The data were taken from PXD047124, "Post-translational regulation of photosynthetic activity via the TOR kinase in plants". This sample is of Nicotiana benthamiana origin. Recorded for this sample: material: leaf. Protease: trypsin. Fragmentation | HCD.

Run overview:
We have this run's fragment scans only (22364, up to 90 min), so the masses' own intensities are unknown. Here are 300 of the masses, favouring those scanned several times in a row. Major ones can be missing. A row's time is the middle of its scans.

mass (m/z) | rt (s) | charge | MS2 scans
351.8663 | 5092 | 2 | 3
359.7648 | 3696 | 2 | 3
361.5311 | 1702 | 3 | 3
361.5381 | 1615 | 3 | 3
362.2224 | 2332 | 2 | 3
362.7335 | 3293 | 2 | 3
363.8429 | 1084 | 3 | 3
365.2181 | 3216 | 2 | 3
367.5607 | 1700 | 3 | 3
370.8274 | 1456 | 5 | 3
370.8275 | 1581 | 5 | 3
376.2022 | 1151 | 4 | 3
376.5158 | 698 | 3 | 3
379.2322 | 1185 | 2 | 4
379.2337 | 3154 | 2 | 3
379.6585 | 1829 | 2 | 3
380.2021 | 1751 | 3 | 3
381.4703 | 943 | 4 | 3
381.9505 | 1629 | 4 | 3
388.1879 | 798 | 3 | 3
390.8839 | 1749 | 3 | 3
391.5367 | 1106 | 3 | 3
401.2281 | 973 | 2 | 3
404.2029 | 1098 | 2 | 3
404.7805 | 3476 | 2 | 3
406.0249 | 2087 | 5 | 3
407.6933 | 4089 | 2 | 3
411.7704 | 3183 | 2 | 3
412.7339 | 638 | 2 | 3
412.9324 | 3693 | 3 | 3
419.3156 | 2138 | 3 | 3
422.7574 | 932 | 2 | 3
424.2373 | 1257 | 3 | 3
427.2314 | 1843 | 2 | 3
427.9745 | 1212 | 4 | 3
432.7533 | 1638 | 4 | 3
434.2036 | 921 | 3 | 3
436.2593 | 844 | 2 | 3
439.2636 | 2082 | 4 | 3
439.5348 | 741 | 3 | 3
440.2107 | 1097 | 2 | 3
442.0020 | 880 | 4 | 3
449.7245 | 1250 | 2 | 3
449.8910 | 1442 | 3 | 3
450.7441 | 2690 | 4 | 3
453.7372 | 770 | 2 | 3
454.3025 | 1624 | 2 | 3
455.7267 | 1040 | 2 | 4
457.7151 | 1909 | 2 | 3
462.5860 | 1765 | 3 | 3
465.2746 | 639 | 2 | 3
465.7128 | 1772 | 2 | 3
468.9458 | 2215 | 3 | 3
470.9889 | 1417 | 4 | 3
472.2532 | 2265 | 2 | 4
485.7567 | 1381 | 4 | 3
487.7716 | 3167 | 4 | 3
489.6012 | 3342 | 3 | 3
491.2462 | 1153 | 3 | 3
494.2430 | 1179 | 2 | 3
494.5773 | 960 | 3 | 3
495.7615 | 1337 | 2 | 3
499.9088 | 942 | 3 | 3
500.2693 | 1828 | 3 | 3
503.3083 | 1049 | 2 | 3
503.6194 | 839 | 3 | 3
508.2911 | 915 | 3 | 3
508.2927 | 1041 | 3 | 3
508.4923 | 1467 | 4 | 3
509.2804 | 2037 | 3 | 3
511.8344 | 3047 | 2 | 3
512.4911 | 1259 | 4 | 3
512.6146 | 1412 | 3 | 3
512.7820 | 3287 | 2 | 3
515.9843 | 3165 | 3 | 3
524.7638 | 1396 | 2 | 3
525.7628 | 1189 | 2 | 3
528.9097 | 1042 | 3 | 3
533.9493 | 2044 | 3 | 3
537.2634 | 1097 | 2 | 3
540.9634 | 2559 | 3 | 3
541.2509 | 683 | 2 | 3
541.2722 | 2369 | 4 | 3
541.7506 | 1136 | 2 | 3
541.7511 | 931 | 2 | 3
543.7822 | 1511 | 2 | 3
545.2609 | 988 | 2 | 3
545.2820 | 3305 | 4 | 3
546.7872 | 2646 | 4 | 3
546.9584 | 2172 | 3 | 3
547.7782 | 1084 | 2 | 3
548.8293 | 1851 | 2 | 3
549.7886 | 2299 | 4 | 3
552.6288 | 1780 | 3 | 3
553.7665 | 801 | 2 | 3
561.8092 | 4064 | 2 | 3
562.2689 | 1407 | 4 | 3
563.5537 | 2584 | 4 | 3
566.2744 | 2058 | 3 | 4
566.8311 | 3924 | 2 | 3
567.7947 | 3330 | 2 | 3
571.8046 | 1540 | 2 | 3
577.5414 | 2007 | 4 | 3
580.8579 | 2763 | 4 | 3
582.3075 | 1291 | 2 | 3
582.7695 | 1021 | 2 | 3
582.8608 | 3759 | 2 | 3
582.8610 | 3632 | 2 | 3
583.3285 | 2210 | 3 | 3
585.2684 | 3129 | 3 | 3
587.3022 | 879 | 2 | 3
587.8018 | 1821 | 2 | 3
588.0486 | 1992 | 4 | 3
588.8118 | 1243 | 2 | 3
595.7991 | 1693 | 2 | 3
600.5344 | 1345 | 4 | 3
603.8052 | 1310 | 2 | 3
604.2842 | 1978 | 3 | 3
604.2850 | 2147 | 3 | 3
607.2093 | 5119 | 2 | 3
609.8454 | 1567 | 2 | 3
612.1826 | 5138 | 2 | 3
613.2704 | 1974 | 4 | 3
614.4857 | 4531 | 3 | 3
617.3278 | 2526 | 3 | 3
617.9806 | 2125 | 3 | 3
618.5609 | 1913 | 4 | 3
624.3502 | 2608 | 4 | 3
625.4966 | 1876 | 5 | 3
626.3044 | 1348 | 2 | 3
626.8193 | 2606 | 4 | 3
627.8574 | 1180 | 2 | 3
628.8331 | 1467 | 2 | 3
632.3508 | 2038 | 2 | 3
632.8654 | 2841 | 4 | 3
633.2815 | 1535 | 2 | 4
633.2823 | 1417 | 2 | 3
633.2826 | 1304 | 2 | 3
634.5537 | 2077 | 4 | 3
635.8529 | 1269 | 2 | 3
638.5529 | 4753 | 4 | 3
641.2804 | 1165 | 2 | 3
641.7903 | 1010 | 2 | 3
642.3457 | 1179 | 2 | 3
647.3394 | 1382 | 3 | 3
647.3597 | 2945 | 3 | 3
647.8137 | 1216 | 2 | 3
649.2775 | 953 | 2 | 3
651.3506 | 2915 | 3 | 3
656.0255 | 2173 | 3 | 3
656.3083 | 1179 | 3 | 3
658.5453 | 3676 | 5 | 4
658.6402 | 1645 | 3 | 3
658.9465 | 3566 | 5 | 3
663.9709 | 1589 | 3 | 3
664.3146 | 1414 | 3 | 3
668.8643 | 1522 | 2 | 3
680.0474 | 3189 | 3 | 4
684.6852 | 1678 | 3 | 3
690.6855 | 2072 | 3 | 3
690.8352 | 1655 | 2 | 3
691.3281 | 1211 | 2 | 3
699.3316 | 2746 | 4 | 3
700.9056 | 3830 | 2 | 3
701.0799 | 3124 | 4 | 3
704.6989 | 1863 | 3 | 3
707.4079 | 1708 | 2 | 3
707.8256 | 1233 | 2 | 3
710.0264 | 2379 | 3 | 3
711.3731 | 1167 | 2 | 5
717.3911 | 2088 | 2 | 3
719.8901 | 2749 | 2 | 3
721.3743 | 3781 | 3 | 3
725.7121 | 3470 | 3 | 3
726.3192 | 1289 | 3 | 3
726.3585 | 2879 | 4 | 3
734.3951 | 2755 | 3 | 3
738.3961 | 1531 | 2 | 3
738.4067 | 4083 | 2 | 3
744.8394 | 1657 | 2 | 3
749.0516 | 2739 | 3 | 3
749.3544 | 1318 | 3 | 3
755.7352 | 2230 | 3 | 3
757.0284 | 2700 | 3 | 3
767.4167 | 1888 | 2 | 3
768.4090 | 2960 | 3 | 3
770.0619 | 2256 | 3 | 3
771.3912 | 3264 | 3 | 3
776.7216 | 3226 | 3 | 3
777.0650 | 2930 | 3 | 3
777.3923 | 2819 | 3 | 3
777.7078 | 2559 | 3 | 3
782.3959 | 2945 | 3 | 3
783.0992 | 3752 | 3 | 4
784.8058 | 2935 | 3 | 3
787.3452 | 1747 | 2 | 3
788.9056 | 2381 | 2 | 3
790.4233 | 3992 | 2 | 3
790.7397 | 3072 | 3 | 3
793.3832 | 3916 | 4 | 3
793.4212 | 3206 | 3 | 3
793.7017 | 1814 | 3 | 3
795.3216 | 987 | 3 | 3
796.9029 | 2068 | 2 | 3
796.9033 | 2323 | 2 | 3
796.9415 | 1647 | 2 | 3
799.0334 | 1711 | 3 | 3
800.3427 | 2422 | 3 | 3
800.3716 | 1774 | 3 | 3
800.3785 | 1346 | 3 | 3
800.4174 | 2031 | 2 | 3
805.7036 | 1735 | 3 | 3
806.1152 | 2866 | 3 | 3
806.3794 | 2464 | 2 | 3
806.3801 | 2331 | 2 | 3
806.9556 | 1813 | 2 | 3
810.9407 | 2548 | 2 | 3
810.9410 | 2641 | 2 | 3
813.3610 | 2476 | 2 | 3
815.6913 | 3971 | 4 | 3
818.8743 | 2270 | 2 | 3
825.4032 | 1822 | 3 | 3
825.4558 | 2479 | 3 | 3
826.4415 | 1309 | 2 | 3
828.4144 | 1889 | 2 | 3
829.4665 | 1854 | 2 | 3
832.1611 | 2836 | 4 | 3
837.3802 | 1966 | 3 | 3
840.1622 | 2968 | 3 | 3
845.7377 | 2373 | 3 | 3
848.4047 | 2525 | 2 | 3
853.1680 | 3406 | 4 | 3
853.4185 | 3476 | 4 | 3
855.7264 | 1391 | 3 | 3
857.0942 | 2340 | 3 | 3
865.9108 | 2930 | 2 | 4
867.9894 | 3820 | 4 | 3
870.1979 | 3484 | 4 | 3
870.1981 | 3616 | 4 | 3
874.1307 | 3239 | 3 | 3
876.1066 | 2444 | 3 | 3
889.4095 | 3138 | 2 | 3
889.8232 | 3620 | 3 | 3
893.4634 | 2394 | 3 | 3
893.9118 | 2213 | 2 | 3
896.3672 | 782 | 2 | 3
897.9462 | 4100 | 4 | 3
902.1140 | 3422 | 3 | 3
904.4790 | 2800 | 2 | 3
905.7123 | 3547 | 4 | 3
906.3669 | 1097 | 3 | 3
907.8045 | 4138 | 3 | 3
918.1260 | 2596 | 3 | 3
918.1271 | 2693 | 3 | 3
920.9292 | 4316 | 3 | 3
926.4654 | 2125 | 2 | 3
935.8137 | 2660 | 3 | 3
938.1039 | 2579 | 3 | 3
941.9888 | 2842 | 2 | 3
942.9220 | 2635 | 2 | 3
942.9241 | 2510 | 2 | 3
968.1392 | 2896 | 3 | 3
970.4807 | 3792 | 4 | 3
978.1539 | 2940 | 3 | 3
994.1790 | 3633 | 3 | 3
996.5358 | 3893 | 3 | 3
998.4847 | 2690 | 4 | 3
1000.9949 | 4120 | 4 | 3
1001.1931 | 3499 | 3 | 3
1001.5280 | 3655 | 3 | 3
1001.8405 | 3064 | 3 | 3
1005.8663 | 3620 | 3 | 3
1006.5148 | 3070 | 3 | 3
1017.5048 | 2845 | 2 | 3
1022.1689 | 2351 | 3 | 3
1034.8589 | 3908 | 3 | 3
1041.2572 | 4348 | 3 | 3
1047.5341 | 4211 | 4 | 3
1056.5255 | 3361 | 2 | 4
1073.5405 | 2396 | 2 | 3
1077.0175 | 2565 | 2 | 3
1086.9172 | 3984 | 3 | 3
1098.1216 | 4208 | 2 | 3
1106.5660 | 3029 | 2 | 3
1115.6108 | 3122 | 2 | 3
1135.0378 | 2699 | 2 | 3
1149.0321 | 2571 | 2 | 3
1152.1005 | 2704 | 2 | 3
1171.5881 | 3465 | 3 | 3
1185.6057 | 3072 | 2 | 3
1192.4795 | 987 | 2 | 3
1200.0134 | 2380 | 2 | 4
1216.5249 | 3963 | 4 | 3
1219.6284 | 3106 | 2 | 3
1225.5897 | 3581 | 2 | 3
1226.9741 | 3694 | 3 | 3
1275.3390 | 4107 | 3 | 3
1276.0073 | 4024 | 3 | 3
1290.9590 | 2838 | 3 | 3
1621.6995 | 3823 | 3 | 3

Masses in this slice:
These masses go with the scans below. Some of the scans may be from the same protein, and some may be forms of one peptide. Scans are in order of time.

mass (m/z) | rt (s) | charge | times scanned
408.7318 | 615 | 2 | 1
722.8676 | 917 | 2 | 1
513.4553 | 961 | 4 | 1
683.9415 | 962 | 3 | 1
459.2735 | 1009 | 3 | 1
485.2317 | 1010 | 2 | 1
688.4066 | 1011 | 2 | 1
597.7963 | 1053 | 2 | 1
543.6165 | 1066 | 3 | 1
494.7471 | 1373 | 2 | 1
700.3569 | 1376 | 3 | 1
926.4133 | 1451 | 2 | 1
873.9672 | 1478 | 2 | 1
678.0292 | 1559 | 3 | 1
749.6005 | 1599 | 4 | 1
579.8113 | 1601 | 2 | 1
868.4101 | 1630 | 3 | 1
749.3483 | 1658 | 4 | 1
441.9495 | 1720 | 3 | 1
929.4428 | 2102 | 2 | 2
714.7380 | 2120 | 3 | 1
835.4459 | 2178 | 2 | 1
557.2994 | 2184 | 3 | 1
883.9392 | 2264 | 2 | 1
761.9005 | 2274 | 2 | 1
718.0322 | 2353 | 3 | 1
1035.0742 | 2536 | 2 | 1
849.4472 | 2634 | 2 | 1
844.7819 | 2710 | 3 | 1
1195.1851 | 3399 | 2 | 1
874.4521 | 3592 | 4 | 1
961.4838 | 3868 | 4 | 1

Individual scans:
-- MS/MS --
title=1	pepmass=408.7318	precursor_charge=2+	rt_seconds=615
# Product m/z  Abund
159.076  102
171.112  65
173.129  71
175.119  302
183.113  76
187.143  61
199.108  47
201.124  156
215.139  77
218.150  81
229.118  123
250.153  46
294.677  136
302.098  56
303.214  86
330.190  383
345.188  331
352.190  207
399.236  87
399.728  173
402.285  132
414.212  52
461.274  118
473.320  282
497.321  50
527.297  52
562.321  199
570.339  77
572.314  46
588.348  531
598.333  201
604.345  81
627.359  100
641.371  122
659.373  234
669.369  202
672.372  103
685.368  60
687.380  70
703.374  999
Peptide candidates:
1. IDDAVKR - 0.98
Explained peaks: int(AV) at 171.11, y1 at 175.12, a2 at 201.12, b2 at 229.12, y5 2+ at 294.68, int(DDA) at 302.10, y2 at 303.21, y6 2+ at 352.19, precursor-H2O 2+ at 399.73, y3 at 402.29, y4 at 473.32, y5-H2O at 570.34, y5 at 588.35, y6-H2O at 685.37, y6 at 703.37

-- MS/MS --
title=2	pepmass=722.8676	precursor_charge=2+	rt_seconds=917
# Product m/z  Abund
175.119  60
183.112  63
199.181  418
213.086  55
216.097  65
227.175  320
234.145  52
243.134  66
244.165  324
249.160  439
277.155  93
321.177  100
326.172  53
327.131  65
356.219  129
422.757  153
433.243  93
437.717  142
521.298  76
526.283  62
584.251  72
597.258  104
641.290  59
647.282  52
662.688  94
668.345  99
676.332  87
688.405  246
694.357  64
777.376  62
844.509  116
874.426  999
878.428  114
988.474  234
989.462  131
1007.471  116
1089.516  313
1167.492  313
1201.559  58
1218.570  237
Peptide candidates:
1. LLETNPTNESQAK - 0.99
Explained peaks: a2 at 199.18, int(TN) at 216.10, b2 at 227.18, int(LE) at 243.13, b3 at 356.22, y4 at 433.24, y8 2+ at 437.72, y6 at 676.33, y7 at 777.38, y8 at 874.43, y9 at 988.47, y10 at 1089.52, y11 at 1218.57

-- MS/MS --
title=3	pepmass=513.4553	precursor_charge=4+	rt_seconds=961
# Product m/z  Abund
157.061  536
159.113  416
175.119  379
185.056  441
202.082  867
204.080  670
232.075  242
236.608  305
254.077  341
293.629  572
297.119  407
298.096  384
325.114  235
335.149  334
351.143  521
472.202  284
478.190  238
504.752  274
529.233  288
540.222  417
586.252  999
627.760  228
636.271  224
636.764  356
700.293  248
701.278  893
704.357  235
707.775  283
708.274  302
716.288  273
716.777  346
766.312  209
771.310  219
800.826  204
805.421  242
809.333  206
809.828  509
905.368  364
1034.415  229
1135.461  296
Peptide candidates:
1. SNC[+57.0215]ASVC[+57.0215]HTEGFN[+0.9840]GGHC[+57.0215]R - 0.99
Explained peaks: y1 at 175.12, b2-NH3 at 185.06, b2 at 202.08, int(C[+57.0215]A-CO) at 204.08, int(C[+57.0215]A) at 232.08, y3 2+ at 236.61, y5 2+ at 293.63, int(C[+57.0215]H) at 298.10, y2 at 335.15, y6 2+ at 351.14, y12 3+ at 478.19, y4 at 529.23, y14 3+ at 540.22, y5 at 586.25, y11-H2O 2+ at 627.76, y11 2+ at 636.76, y6 at 701.28, y12-H2O 2+ at 707.78, y12-H2O 2+ isotope at 708.27, y12 2+ at 716.78, y13 2+ at 766.31, y14-H2O 2+ at 800.83, y14 2+ at 809.83, y8 at 905.37, y9 at 1034.42, y10 at 1135.46

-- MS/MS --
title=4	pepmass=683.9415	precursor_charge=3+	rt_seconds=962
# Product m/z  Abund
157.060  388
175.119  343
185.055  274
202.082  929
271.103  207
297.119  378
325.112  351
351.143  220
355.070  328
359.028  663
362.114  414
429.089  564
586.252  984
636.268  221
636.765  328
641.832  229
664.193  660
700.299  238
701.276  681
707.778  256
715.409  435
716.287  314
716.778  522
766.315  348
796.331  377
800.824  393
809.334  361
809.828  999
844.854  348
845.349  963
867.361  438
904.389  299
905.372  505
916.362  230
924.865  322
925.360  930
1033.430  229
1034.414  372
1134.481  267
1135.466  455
Relative to scan 3, this peptide measures about 0.99 Da lighter. The peaks in common include scan 3's b2, y1 and y5. Moved by the same mass, divided by the ion's charge: that scan's y6 to 700.30, y8 to 904.39, y9 to 1033.43, y10 to 1134.48, y11 2+ to 636.27.
Peptide candidates:
1. SNC[+57.0215]ASVC[+57.0215]HTEGFNGGHC[+57.0215]R - 0.99
Explained peaks: y1 at 175.12, b2-NH3 at 185.06, b2 at 202.08, b3 at 362.11, y5 at 586.25, y11 2+ at 636.27, y11 2+ isotope at 636.77, y6 at 700.30, y12-NH3 2+ at 707.78, y12 2+ at 716.29, y14-NH3 2+ at 800.82, y14 2+ at 809.33, y15 2+ at 844.85, y8 at 904.39, y16-NH3 2+ at 916.36, y16 2+ at 924.87, y9 at 1033.43, y10 at 1134.48

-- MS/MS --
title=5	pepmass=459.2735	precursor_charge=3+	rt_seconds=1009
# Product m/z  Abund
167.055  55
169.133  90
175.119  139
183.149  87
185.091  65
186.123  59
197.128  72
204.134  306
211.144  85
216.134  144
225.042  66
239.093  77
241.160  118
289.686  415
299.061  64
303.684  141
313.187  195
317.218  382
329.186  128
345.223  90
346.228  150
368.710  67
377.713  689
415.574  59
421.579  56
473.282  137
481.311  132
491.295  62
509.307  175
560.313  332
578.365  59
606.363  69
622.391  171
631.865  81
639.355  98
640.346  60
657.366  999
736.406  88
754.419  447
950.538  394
Peptide candidates:
1. LPSKPVPPSQAVR - 0.99
Explained peaks: int(PV-CO) at 169.13, y1 at 175.12, a2 at 183.15, int(PS) at 185.09, int(PV) at 197.13, b2 at 211.14, int(SK) at 216.13, int(PSK) at 313.19, y6 2+ at 329.19, y3 at 345.22, y7-H2O 2+ at 368.71, y7 2+ at 377.71, y12 3+ at 421.58, y4 at 473.28, int(PSKPV) at 509.31, y5 at 560.31, int(PSKPVP) at 606.36, b6 at 622.39, y12 2+ at 631.87, y6-H2O at 639.36, y6-NH3 at 640.35, y6 at 657.37, y7-H2O at 736.41, y7 at 754.42, y9 at 950.54

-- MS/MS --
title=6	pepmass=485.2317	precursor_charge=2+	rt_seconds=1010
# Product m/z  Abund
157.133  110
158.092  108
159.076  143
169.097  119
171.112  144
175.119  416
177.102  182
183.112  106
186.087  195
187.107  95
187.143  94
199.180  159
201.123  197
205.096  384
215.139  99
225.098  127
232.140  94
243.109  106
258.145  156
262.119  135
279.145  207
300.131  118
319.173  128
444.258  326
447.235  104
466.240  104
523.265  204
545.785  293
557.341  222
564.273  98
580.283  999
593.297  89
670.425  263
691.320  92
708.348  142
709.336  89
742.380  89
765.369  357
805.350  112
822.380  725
Peptide candidates:
1. FGGQGGFSGR - 0.99
Explained peaks: y1-NH3 at 158.09, y1 at 175.12, a2 at 177.10, int(GQ) at 186.09, b2 at 205.10, y2 at 232.14, int(GGQ) at 243.11, b3 at 262.12, int(GGQG) at 300.13, y3 at 319.17, y4 at 466.24, y5 at 523.27, y6 at 580.28, y7-NH3 at 691.32, y7 at 708.35, y8 at 765.37, y9-NH3 at 805.35, y9 at 822.38

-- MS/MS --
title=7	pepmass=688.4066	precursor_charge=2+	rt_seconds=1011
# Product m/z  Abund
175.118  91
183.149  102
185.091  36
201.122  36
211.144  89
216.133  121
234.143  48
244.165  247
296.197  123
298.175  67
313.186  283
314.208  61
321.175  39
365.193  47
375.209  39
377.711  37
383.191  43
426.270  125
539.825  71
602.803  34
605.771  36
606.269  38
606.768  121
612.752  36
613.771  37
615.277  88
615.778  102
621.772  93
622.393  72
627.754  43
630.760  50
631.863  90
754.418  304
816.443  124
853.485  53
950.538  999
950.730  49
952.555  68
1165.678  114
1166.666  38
Same neutral mass as scan 5, at another charge and at about the same time. The peaks in common include that scan's b2, b6, y1, y7, y7 2+, y9 and y12 2+.
Peptide candidates:
1. LPSKPVPPSQAVR - 0.99
Explained peaks: y1 at 175.12, a2 at 183.15, int(PS) at 185.09, b2 at 211.14, int(SK) at 216.13, b3 at 298.18, int(PSK) at 313.19, y7 2+ at 377.71, b4 at 426.27, y10 2+ at 539.83, b6 at 622.39, y12 2+ at 631.86, y7 at 754.42, y8 at 853.49, y9 at 950.54

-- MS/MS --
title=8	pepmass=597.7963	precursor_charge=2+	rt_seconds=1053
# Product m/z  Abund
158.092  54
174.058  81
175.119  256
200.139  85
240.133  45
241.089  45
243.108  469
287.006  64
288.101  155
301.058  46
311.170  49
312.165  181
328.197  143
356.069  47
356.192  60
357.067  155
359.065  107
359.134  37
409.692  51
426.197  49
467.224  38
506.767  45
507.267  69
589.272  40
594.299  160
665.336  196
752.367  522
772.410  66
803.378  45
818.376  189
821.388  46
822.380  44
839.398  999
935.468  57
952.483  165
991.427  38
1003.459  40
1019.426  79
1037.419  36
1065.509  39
Peptide candidates:
1. AGNLSSASNFAR - 0.99
Explained peaks: y1-NH3 at 158.09, y1 at 175.12, b3 at 243.11, a4 at 328.20, b4 at 356.19, b5-NH3 at 426.20, y4 at 507.27, y5 at 594.30, y6 at 665.34, y7 at 752.37, y8-H2O at 821.39, y8-NH3 at 822.38, y8 at 839.40, y9 at 952.48

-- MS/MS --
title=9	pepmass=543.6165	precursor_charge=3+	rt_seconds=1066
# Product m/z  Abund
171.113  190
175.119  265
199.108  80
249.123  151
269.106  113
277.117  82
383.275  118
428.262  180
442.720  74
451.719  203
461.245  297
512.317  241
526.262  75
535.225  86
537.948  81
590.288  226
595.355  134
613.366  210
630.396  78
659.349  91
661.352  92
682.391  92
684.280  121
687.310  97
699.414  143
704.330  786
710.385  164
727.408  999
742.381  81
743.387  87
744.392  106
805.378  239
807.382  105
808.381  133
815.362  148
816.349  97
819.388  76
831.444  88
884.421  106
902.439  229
Peptide candidates:
1. RLLETNPTNESQAR - 0.99
Explained peaks: int(PT-CO) at 171.11, y1 at 175.12, int(PT) at 199.11, b3 at 383.28, y8 2+ at 451.72, y4 at 461.25, b4 at 512.32, y5 at 590.29, b5-H2O at 595.36, b5 at 613.37, y6-NH3 at 687.31, a6 at 699.41, y6 at 704.33, b6-NH3 at 710.39, b6 at 727.41, y7 at 805.38, y8-H2O at 884.42, y8 at 902.44

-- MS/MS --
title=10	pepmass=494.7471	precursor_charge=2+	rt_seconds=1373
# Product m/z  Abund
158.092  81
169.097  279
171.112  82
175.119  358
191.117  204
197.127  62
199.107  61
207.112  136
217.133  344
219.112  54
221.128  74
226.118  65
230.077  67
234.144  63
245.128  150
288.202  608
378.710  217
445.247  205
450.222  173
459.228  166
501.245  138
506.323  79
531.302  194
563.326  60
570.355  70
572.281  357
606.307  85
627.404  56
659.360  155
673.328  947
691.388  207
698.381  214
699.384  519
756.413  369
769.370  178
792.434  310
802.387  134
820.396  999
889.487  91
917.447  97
Peptide candidates:
1. APFTAYYR - 0.99
Explained peaks: y1-NH3 at 158.09, b2 at 169.10, y1 at 175.12, int(PF-CO) at 217.13, int(PF) at 245.13, y7-H2O 2+ at 450.22, y7 2+ at 459.23, y3 at 501.25, y4 at 572.28, y5 at 673.33, y6-H2O at 802.39, y6 at 820.40, y7 at 917.45

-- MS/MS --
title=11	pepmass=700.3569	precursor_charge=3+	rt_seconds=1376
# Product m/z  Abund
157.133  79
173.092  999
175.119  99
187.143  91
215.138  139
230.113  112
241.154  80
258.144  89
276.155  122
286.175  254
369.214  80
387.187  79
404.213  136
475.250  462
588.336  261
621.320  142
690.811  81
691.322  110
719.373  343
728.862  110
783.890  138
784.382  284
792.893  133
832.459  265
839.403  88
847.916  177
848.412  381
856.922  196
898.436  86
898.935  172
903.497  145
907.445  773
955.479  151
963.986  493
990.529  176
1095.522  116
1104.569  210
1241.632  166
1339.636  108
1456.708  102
Peptide candidates:
1. TALTQQSQHNSALMIAQEK - 0.99
Explained peaks: b2 at 173.09, int(LT-CO) at 187.14, int(LT) at 215.14, int(TQ) at 230.11, y2-H2O at 258.14, y2 at 276.16, b3 at 286.18, b4-H2O at 369.21, y3-NH3 at 387.19, y3 at 404.21, y4 at 475.25, y5 at 588.34, y11 2+ at 621.32, y6 at 719.37, y13 2+ at 728.86, y14-H2O 2+ at 783.89, y14-NH3 2+ at 784.38, y14 2+ at 792.89, y7 at 832.46, y15-H2O 2+ at 847.92, y15 2+ at 856.92, y16-H2O 2+ at 898.44, y16-NH3 2+ at 898.94, y8 at 903.50, y16 2+ at 907.45, y17-NH3 2+ at 955.48, y17 2+ at 963.99, y9 at 990.53, y10 at 1104.57, y11 at 1241.63, y13 at 1456.71

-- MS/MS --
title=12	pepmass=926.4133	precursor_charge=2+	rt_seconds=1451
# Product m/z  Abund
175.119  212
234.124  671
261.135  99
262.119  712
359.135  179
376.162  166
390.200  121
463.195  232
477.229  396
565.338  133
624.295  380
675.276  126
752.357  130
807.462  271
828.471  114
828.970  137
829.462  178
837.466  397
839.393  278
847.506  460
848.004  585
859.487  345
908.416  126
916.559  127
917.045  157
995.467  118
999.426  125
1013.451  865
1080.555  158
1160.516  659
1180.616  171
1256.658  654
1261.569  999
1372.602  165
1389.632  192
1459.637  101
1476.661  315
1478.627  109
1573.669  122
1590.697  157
Peptide candidates:
1. NFNSQTFSSSQFSNEK - 0.99
Explained peaks: a2 at 234.12, b2 at 262.12, b3-NH3 at 359.14, b3 at 376.16, y3 at 390.20, b4 at 463.20, y4 at 477.23, y5 at 624.30, b6-NH3 at 675.28, y6 at 752.36, y7 at 839.39, y8-H2O at 908.42, b9 at 1013.45, y10 at 1160.52, y11 at 1261.57, y12-NH3 at 1372.60, y12 at 1389.63, y13-NH3 at 1459.64, y13 at 1476.66, y14-NH3 at 1573.67, y14 at 1590.70

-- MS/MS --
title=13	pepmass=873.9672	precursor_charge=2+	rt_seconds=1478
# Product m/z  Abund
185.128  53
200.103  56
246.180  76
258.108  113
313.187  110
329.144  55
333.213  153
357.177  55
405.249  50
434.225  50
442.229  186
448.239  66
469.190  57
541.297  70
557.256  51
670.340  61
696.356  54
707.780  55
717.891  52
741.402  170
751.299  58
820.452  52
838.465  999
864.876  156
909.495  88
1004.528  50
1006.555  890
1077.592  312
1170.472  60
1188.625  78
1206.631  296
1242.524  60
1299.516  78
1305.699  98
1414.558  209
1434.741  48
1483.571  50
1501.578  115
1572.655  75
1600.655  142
Peptide candidates:
1. LAQEVEAPAPPPISAEK - 0.99
Explained peaks: b2 at 185.13, int(AQ) at 200.10, int(QE) at 258.11, b3 at 313.19, int(AQE) at 329.14, int(QEV) at 357.18, int(PPPI) at 405.25, y4 at 434.23, b4 at 442.23, b5 at 541.30, b6 at 670.34, y7 at 741.40, y8-H2O at 820.45, y8 at 838.47, y9 at 909.50, y10 at 1006.56, y11 at 1077.59, y12-H2O at 1188.63, y12 at 1206.63, y13 at 1305.70, y14 at 1434.74

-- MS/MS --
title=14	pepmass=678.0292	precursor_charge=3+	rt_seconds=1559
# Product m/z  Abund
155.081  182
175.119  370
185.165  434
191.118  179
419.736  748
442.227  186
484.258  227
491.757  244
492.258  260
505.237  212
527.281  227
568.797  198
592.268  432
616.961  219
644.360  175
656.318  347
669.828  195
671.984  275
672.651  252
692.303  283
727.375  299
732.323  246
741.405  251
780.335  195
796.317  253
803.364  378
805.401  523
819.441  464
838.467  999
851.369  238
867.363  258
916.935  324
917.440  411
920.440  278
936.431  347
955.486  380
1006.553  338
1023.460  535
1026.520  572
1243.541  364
Compared with scan 13, the neutral mass is about 285.15 Da heavier. Recurring here: scan 13's y7, y8 and y10. Moved by the same mass: scan 13's b4 to 727.38 (b6 here), b6 to 955.49 (b8 here).
Peptide candidates:
1. ERLAQEVEAPAPPPISAEK - 0.90
Explained peaks: b3-H2O 2+ at 191.12, y8 2+ at 419.74, int(LAQE) at 442.23, y6 at 644.36, b6 at 727.38, y7 at 741.41, y8 at 838.47, b8 at 955.49, y10 at 1006.55, b9 at 1026.52

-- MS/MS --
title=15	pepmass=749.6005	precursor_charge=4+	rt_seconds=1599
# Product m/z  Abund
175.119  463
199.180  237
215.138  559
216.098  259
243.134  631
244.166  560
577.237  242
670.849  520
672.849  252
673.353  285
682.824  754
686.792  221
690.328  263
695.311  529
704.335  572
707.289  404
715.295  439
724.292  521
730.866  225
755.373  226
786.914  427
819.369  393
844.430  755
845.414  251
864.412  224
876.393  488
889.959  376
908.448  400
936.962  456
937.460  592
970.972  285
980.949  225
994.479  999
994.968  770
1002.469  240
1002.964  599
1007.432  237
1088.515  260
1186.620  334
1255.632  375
Peptide candidates:
1. SM[+15.9949]RDAIEGMN[+0.9840]GQDLDGRNITVNEAQSR selected as M+1 - 0.80
Explained peaks: y1 at 175.12, b5 at 577.24, y12 2+ at 672.85, y12 2+ isotope at 673.35, b6 at 690.33, y6 at 704.34, b7-CH4SO at 755.37, y14 2+ at 786.91, b7 at 819.37, y15 2+ at 844.43, b8 at 876.39, y16 2+ at 908.45, y17 2+ at 936.96, y17 2+ isotope at 937.46, y18 2+ at 994.48, b9 at 1007.43, y20 2+ at 1088.52

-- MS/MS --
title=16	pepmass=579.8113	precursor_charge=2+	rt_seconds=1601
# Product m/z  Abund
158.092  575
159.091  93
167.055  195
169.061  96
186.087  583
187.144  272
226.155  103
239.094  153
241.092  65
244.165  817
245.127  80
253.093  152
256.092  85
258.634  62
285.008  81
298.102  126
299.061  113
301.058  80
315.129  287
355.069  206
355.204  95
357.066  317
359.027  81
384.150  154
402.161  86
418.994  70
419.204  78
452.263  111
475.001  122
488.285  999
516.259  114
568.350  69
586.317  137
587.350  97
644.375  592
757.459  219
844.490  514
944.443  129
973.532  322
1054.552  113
Peptide candidates:
1. NAESIGVPFPK - 0.99
Explained peaks: a2 at 158.09, b2-NH3 at 169.06, b2 at 186.09, y2-H2O at 226.16, y2 at 244.17, int(PF) at 245.13, b3-NH3 at 298.10, b3 at 315.13, b4-H2O at 384.15, b4 at 402.16, y4 at 488.29, y5 at 587.35, y6 at 644.38, y7 at 757.46, y8 at 844.49, y9 at 973.53

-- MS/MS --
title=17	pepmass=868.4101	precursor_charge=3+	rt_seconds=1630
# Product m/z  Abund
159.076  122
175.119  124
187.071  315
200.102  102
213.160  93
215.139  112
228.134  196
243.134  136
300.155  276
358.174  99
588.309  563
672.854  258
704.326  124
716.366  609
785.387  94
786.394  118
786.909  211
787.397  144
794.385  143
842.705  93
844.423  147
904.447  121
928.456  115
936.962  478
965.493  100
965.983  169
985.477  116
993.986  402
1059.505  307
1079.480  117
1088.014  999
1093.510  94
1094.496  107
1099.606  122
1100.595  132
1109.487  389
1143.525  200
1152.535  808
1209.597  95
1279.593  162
Peptide candidates:
1. DAIEGMNGQDLDGRNITVNEAQSR - 0.99
Explained peaks: a2 at 159.08, y1 at 175.12, b2 at 187.07, int(AQ) at 200.10, int(IT) at 215.14, int(NI) at 228.13, int(IE) at 243.13, b3 at 300.16, y12 2+ at 672.85, y6 at 704.33, y7-H2O at 785.39, y14 2+ at 786.91, y15 2+ at 844.42, y8 at 904.45, y17-NH3 2+ at 928.46, y17 2+ at 936.96, y18-NH3 2+ at 985.48, y18 2+ at 993.99, y19 2+ at 1059.51, y20 2+ at 1088.01, y21-H2O 2+ at 1143.53, y21 2+ at 1152.54

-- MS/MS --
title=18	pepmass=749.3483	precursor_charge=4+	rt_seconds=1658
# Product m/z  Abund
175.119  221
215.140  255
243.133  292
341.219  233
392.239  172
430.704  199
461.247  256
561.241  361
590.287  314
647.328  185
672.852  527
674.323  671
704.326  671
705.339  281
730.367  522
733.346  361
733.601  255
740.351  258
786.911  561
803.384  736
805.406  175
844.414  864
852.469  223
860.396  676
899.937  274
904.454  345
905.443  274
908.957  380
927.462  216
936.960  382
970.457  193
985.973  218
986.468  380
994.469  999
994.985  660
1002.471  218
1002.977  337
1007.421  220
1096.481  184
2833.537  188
Relative to scan 17, this peptide measures about 391.16 Da heavier. Shared peaks include scan 17's y1, y6, y8, y12 2+, y14 2+, y15 2+ and y17 2+.
Peptide candidates:
1. SMRDAIEGM[+15.9949]N[+0.9840]GQDLDGRNITVNEAQSR - 0.98
Explained peaks: y1 at 175.12, int(IT) at 215.14, int(IE) at 243.13, b8 2+ at 430.70, y4 at 461.25, b5 at 561.24, y5 at 590.29, y12 2+ at 672.85, b6 at 674.32, y6 at 704.33, y13 2+ at 730.37, precursor-CH4SO 4+ at 733.35, precursor-CH4SO 4+ isotope at 733.60, y14 2+ at 786.91, b7 at 803.38, y15 2+ at 844.41, b8 at 860.40, y16-NH3 2+ at 899.94, y8 at 904.45, y17 2+ at 936.96, y18-NH3 2+ at 985.97, y18-NH3 2+ isotope at 986.47, y18 2+ at 994.47, b9 at 1007.42, b20 2+ at 1096.48

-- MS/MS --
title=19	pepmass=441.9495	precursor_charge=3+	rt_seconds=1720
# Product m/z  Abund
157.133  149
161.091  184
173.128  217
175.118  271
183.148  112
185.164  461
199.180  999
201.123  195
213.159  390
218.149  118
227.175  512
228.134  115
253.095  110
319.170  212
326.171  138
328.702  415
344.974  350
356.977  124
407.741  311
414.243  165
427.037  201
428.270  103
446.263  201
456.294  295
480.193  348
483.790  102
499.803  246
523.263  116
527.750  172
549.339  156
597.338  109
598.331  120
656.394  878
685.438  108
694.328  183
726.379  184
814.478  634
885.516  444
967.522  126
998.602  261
Peptide candidates:
1. ILVLAPTRELAK - 0.90
Explained peaks: a2 at 199.18, y2-NH3 at 201.12, y2 at 218.15, b2 at 227.18, y7 2+ at 407.74, y9 2+ at 499.80, y10 2+ at 549.34, int(PTREL) at 597.34, y7 at 814.48, y8 at 885.52, y9 at 998.60
Probably co-isolated: HGGGGGGFGGGGFGSR, 3+, precursor 440.87. Ions: y1 at 175.12, y3 at 319.17, b7 at 480.19, y5 at 523.26, y8 at 694.33

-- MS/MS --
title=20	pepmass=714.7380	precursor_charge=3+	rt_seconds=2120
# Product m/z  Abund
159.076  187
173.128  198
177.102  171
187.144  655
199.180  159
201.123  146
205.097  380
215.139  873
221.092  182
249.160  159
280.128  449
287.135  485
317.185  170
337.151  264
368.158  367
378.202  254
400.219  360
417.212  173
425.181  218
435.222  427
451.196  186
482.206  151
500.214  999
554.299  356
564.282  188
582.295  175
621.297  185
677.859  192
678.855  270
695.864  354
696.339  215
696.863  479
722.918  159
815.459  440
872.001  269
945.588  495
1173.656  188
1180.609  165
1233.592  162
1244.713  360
Peptide candidates:
1. SAQLIGQSIANNPAFITLRK - 0.90
Explained peaks: b2 at 159.08, b3 at 287.14, b4 at 400.22, y13 2+ at 722.92, y15 2+ at 815.46, y16 2+ at 872.00, y8 at 945.59, y11 at 1244.71

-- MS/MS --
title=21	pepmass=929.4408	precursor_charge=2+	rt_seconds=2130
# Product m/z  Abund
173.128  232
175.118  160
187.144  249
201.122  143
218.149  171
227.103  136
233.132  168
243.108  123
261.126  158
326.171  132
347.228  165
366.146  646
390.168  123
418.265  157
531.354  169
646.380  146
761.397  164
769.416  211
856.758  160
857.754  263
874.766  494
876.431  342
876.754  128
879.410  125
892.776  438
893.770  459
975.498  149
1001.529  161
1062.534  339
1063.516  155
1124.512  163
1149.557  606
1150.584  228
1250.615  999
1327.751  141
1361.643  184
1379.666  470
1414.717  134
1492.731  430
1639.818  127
Peptide candidates:
1. FAM[+15.9949]LETSSVDDDLASLK - 0.99
Explained peaks: int(SL-CO) at 173.13, int(SL) at 201.12, int(M[+15.9949]L-CO) at 233.13, int(M[+15.9949]L) at 261.13, y3 at 347.23, b3 at 366.15, int(M[+15.9949]LE) at 390.17, y4 at 418.27, y5 at 531.35, y6 at 646.38, y7 at 761.40, y8 at 876.43, y9 at 975.50, y10 at 1062.53, y11 at 1149.56, y12 at 1250.62, y13-H2O at 1361.64, y13 at 1379.67, y14 at 1492.73

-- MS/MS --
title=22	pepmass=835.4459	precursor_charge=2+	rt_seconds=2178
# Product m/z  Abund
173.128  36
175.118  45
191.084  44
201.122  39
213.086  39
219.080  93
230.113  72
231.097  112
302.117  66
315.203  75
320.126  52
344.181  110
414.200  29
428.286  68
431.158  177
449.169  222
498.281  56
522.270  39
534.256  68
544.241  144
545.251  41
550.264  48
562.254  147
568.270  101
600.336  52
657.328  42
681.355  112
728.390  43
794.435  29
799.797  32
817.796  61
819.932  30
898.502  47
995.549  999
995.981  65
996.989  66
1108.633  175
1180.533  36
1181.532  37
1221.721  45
Peptide candidates:
1. SMTEIIPGLQGDLPAK - 0.99
Explained peaks: a2 at 191.08, y2-NH3 at 201.12, int(TE-H2O) at 213.09, b2 at 219.08, int(TE) at 231.10, b3-H2O at 302.12, y3 at 315.20, b3 at 320.13, int(TEI) at 344.18, int(LQGD) at 414.20, y4 at 428.29, b4-H2O at 431.16, b4 at 449.17, y10 2+ at 498.28, a5 at 534.26, b5-H2O at 544.24, b5 at 562.25, int(PGLQGD) at 568.27, y6 at 600.34, b6-H2O at 657.33, y7 at 728.39, y9 at 898.50, y10 at 995.55, y11 at 1108.63, y12 at 1221.72

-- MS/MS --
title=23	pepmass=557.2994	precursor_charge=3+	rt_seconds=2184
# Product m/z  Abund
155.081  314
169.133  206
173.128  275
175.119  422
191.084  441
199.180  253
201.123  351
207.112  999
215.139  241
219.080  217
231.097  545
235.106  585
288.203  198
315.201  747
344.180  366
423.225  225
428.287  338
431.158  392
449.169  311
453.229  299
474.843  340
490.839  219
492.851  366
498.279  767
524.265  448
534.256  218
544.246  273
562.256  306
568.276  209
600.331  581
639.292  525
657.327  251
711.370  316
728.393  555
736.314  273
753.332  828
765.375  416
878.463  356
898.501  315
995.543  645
Same neutral mass as scan 22, in a different charge state and at about the same time. Recurring here: that scan's b5, y3, y4, y6, y7, y9, y10 and y10 2+.
Peptide candidates:
1. SMTEIIPGLQGDLPAK - 0.99
Explained peaks: int(PG) at 155.08, a2 at 191.08, y2-NH3 at 201.12, b2 at 219.08, int(TE) at 231.10, y3 at 315.20, int(TEI) at 344.18, y4 at 428.29, b4-H2O at 431.16, b4 at 449.17, y10 2+ at 498.28, a5 at 534.26, b5-H2O at 544.25, b5 at 562.26, int(PGLQGD) at 568.28, y6 at 600.33, b6-H2O at 657.33, y7-NH3 at 711.37, y7 at 728.39, y9 at 898.50, y10 at 995.54

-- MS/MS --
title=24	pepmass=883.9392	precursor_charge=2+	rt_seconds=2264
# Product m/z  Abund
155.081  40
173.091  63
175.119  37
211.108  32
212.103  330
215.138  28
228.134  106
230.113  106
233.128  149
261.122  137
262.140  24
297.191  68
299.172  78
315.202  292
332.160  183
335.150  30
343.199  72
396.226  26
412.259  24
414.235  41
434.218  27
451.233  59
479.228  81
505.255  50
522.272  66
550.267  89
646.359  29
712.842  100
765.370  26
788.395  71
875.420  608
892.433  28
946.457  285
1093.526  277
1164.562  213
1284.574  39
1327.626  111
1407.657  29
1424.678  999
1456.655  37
Peptide candidates:
1. ATGIPYAFAPC[+57.0215]IAVC[+57.0215]R - 0.99
Explained peaks: b2-H2O at 155.08, b2 at 173.09, y1 at 175.12, b3-H2O at 212.10, b3 at 230.11, int(PY-CO) at 233.13, int(PY) at 261.12, a4 at 315.20, int(PYA) at 332.16, y2 at 335.15, b4 at 343.20, y3 at 434.22, int(PYAF) at 479.23, y4 at 505.26, int(PYAFA) at 550.27, y12 2+ at 712.84, y7 at 875.42, y8 at 946.46, y9 at 1093.53, y10 at 1164.56, y11 at 1327.63, y12-NH3 at 1407.66, y12 at 1424.68

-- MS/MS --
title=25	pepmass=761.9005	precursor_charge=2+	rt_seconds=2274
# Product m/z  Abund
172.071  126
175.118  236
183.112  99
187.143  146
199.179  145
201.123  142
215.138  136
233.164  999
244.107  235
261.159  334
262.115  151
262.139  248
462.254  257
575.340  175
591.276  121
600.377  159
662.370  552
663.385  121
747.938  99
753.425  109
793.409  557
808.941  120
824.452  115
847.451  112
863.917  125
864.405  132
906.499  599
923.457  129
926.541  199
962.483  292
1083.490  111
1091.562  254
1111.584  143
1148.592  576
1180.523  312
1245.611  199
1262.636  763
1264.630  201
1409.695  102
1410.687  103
Peptide candidates:
1. IFNGGQLMSLSLDK - 0.99
Explained peaks: int(NG) at 172.07, int(SL-H2O) at 183.11, int(SL) at 201.12, a2 at 233.16, b2 at 261.16, int(FN) at 262.12, y2 at 262.14, y4 at 462.25, y5 at 575.34, y6 at 662.37, y7 at 793.41, y8 at 906.50, y12-NH3 at 1245.61, y12 at 1262.64, y13 at 1409.70, y13 isotope at 1410.69

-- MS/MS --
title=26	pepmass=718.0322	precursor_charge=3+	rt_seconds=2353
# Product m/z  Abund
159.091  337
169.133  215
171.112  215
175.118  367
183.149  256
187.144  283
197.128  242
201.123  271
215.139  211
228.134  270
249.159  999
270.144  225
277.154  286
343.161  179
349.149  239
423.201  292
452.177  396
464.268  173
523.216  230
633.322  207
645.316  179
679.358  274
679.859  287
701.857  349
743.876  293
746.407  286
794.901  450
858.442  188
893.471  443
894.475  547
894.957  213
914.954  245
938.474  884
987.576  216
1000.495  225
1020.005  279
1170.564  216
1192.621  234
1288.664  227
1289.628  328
Peptide candidates:
1. IYSSLWNADDWATRGGLVK - 0.90
Explained peaks: imm. W at 159.09, int(GGL) at 228.13, a2 at 249.16, b2 at 277.15, y13 2+ at 701.86, y14 2+ at 794.90, y16 2+ at 894.96, y17 2+ at 938.47, y9 at 987.58, y18 2+ at 1020.01, y12 at 1288.66

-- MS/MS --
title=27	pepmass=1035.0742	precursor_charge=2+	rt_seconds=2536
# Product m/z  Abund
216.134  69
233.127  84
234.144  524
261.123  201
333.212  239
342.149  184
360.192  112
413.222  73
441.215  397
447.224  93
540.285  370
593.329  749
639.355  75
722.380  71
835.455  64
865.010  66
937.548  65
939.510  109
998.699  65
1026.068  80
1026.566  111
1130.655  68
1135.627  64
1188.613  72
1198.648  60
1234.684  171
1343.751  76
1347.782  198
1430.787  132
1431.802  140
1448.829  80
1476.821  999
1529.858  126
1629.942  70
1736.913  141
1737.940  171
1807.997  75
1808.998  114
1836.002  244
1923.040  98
Peptide candidates:
1. C[+39.9949]VVVVVSGRPVVLEPYVSK - 0.70
Explained peaks: y2-H2O at 216.13, int(PY-CO) at 233.13, y2 at 234.14, int(PY) at 261.12, y3 at 333.21, b3 at 342.15, int(PYV) at 360.19, a4 at 413.22, b4 at 441.22, int(PYVS) at 447.22, b5 at 540.29, y5 at 593.33, b6 at 639.36, y6 at 722.38, y7 at 835.46, b9 at 939.51, precursor-H2O 2+ at 1026.07, precursor-NH3 2+ at 1026.57, y10 at 1130.66, b11 at 1135.63, b12 at 1234.68, y12 at 1343.75, b13 at 1347.78, y13 at 1430.79, y13 isotope at 1431.80, a14 at 1448.83, b14 at 1476.82, y14 at 1529.86, b17 at 1836.00, b18 at 1923.04

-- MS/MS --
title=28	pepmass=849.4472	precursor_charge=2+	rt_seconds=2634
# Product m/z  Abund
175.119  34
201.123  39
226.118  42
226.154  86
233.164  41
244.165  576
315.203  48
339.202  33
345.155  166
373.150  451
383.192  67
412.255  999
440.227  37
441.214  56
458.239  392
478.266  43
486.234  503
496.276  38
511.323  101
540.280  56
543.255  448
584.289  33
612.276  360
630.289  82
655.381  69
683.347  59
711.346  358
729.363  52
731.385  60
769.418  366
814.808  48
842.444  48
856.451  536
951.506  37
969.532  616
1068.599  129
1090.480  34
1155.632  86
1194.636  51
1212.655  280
Peptide candidates:
1. [-17.0265]-QNFIGSVLSGGGSVPAPK - 0.99
Explained peaks: int(LS) at 201.12, y2-H2O at 226.15, y2 at 244.17, y3 at 315.20, a3 at 345.16, b3 at 373.15, y4 at 412.26, a4 at 458.24, b4 at 486.23, y5 at 511.32, b5 at 543.26, b6-H2O at 612.28, b6 at 630.29, y7 at 655.38, b7-H2O at 711.35, y9 at 769.42, b8 at 842.44, y10 at 856.45, y11 at 969.53, y12 at 1068.60, y13 at 1155.63, y14-H2O at 1194.64, y14 at 1212.66

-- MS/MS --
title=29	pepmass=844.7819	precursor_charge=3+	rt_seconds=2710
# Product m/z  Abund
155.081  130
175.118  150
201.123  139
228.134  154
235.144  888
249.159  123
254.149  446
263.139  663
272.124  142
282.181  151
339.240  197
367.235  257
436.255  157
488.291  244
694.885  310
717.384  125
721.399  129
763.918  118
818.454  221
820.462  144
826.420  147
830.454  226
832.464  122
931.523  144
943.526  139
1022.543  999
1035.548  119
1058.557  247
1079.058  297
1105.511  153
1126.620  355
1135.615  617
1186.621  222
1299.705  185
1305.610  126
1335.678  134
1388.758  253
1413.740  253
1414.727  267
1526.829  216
Peptide candidates:
1. VYLSSDDLLLNLQDLNLDGAGKR - 0.99
Explained peaks: y1 at 175.12, int(LS) at 201.12, int(LN) at 228.13, a2 at 235.14, b2 at 263.14, y5 at 488.29, y14 2+ at 763.92, y15 2+ at 820.46, y8 at 830.45, y9 at 943.53, y19 2+ at 1035.55, y10 at 1058.56, y20 2+ at 1079.06, y21 2+ at 1135.62, y11 at 1186.62, y12 at 1299.71, y13 at 1413.74, y14 at 1526.83

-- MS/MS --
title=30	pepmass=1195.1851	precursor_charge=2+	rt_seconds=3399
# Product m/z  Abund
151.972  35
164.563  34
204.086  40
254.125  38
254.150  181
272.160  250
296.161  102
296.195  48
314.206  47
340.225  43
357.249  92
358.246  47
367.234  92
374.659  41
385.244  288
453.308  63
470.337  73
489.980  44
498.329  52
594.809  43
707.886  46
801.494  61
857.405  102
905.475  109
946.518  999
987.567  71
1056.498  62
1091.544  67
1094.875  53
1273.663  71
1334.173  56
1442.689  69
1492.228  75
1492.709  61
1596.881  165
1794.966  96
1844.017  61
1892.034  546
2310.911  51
Peptide candidates:
1. ASLLLPPTPILGGGDWPLLMVTK - 0.90
Explained peaks: b3-H2O at 254.15, b3 at 272.16, int(PPT) at 296.16, int(SLL-H2O) at 296.20, int(SLL) at 314.21, a4 at 357.25, b4-H2O at 367.23, b4 at 385.24, a5 at 470.34, b5 at 498.33, y7 at 801.49, y18 2+ at 946.52, y8 at 987.57, y12 at 1273.66, y15 at 1596.88, y17 at 1794.97, y18 at 1892.03

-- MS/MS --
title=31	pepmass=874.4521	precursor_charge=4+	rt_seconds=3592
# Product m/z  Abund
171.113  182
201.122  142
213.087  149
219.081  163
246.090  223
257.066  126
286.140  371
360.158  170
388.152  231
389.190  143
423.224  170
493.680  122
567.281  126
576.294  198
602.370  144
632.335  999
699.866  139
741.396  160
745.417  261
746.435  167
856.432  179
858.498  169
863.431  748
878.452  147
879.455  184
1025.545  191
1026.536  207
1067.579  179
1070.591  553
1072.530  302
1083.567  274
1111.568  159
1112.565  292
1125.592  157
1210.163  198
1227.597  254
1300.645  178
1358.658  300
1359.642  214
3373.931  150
Peptide candidates: unknown

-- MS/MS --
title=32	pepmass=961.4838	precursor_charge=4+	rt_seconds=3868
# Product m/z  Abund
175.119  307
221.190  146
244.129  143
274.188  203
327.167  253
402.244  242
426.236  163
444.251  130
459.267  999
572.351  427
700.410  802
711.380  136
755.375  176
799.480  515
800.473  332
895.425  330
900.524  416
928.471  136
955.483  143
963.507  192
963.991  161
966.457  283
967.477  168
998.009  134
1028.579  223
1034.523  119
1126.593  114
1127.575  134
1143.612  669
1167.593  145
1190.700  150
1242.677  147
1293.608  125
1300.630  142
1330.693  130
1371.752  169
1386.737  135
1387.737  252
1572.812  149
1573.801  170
Peptide candidates: none found

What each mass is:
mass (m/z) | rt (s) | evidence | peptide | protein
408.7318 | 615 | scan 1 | IDDAVKR | Lysosomal beta glucosidase-like (A0A1U7X9H3)
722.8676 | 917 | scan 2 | LLETNPTNESQAK | Coatomer subunit alpha (A0A1U7XY02)
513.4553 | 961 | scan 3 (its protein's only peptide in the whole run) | SNC[+57.0215]ASVC[+57.0215]HTEGFN[+0.9840]GGHC[+57.0215]R | Defensin J1-2 (A0A1U7XC47) (rests on one peptide)
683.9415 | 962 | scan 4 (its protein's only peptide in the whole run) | SNC[+57.0215]ASVC[+57.0215]HTEGFNGGHC[+57.0215]R | Defensin J1-2 (A0A1U7XC47) (rests on one peptide)
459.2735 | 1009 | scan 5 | LPSKPVPPSQAVR | RGG repeats nuclear RNA binding protein A isoform 1 (A0ABD8EX81)
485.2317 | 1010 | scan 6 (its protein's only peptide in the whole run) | FGGQGGFSGR | DEAD-box ATP-dependent RNA helicase 53-like (A0A1U7W9U7) (rests on one peptide)
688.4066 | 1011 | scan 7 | LPSKPVPPSQAVR | RGG repeats nuclear RNA binding protein A isoform 1 (A0ABD8EX81)
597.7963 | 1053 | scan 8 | AGNLSSASNFAR | a variant or close relative of Coatomer subunit alpha (A0A1U7XY02)
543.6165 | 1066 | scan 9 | RLLETNPTNESQAR | a variant or close relative of Coatomer subunit alpha (A0A1U7XY02)
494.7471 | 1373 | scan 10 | APFTAYYR | Xyloglucan endotransglucosylase/hydrolase (A0A1U7VAI7)
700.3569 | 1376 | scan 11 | TALTQQSQHNSALMIAQEK | Luc7-like protein 3 isoform X1 (A0A1S3ZDR7)
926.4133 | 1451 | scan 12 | NFNSQTFSSSQFSNEK | Xyloglucan endotransglucosylase/hydrolase (A0A1U7VAI7)
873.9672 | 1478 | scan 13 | LAQEVEAPAPPPISAEK | Luc7-like protein 3 isoform X1 (A0A1S3ZDR7)
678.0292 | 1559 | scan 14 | ERLAQEVEAPAPPPISAEK | Luc7-like protein 3 isoform X1 (A0A1S3ZDR7)
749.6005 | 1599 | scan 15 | SM[+15.9949]RDAIEGMN[+0.9840]GQDLDGRNITVNEAQSR selected as M+1 (uncertain) | Glycine-rich RNA-binding protein-like (Q40425), if the peptide is right
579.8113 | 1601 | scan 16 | NAESIGVPFPK | Xyloglucan endotransglucosylase/hydrolase (A0A1U7VAI7)
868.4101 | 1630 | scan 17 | DAIEGMNGQDLDGRNITVNEAQSR | Glycine-rich RNA-binding protein-like (Q40425)
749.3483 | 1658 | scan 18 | SMRDAIEGM[+15.9949]N[+0.9840]GQDLDGRNITVNEAQSR | Glycine-rich RNA-binding protein-like (Q40425)
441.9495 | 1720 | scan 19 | ILVLAPTRELAK | RNA helicase (A0A1U7XSN0)
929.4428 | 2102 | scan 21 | FAM[+15.9949]LETSSVDDDLASLK | Membrane-associated protein VIPP1, chloroplastic isoform X1 (A0A1U7XVP6)
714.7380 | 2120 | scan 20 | SAQLIGQSIANNPAFITLRK | Prohibitin (Q45Q23)
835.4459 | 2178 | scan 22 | SMTEIIPGLQGDLPAK | Lysosomal beta glucosidase-like (A0A1U7X9H3)
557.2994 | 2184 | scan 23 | SMTEIIPGLQGDLPAK | Lysosomal beta glucosidase-like (A0A1U7X9H3)
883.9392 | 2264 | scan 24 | ATGIPYAFAPC[+57.0215]IAVC[+57.0215]R | Lysosomal beta glucosidase-like (A0A1U7X9H3)
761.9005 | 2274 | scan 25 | IFNGGQLMSLSLDK | Xyloglucan endotransglucosylase/hydrolase (A0A1U7VAI7)
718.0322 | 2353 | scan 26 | IYSSLWNADDWATRGGLVK | Xyloglucan endotransglucosylase/hydrolase (A0A1U7VAI7)
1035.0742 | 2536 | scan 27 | C[+39.9949]VVVVVSGRPVVLEPYVSK (uncertain) | Lysosomal beta glucosidase-like (A0A1U7X9H3), if the peptide is right
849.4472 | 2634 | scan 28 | [-17.0265]-QNFIGSVLSGGGSVPAPK | Lysosomal beta glucosidase-like (A0A1U7X9H3)
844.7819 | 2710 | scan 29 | VYLSSDDLLLNLQDLNLDGAGKR | Prohibitin (Q45Q23)
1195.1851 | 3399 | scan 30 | ASLLLPPTPILGGGDWPLLMVTK | Coatomer subunit alpha (A0A1U7XY02)
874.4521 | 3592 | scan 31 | not assigned | -
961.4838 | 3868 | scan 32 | not assigned | -

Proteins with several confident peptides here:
- Scans 1, 22, 23, 24 and 28: 4 peptides of Lysosomal beta glucosidase-like (LOC104234444, A0A1U7X9H3, Nicotiana sylvestris). These scans cover residues 70-87, 160-175, 195-210 and 365-371 of its 628 residues. Scan 27 may belong here too.
- Scans 2, 8, 9 and 30: 4 peptides of Coatomer subunit alpha (LOC104241265, A0A1U7XY02, Nicotiana sylvestris) or of its close relatives.
- Scans 10, 12, 16, 25 and 26: 5 peptides of Xyloglucan endotransglucosylase/hydrolase (LOC104216637, A0A1U7VAI7, Nicotiana sylvestris). These scans cover residues 39-52, 166-176, 182-200 and 206-229 of its 273 residues.
- Scans 11, 13 and 14: 3 peptides of Luc7-like protein 3 isoform X1 (LOC107785654, A0A1S3ZDR7, Nicotiana tabacum). These scans cover residues 109-127 and 172-190 of its 359 residues.
- Scans 17 and 18: 2 peptides of Glycine-rich RNA-binding protein-like (LOC104249507, Q40425, Nicotiana sylvestris). These scans cover residues 59-85 of its 165 residues. Scan 15 may belong here too.
- Scans 20 and 29: 2 peptides of Prohibitin (Q45Q23, Nicotiana benthamiana). These scans cover residues 231-250 and 268-290 of its 290 residues.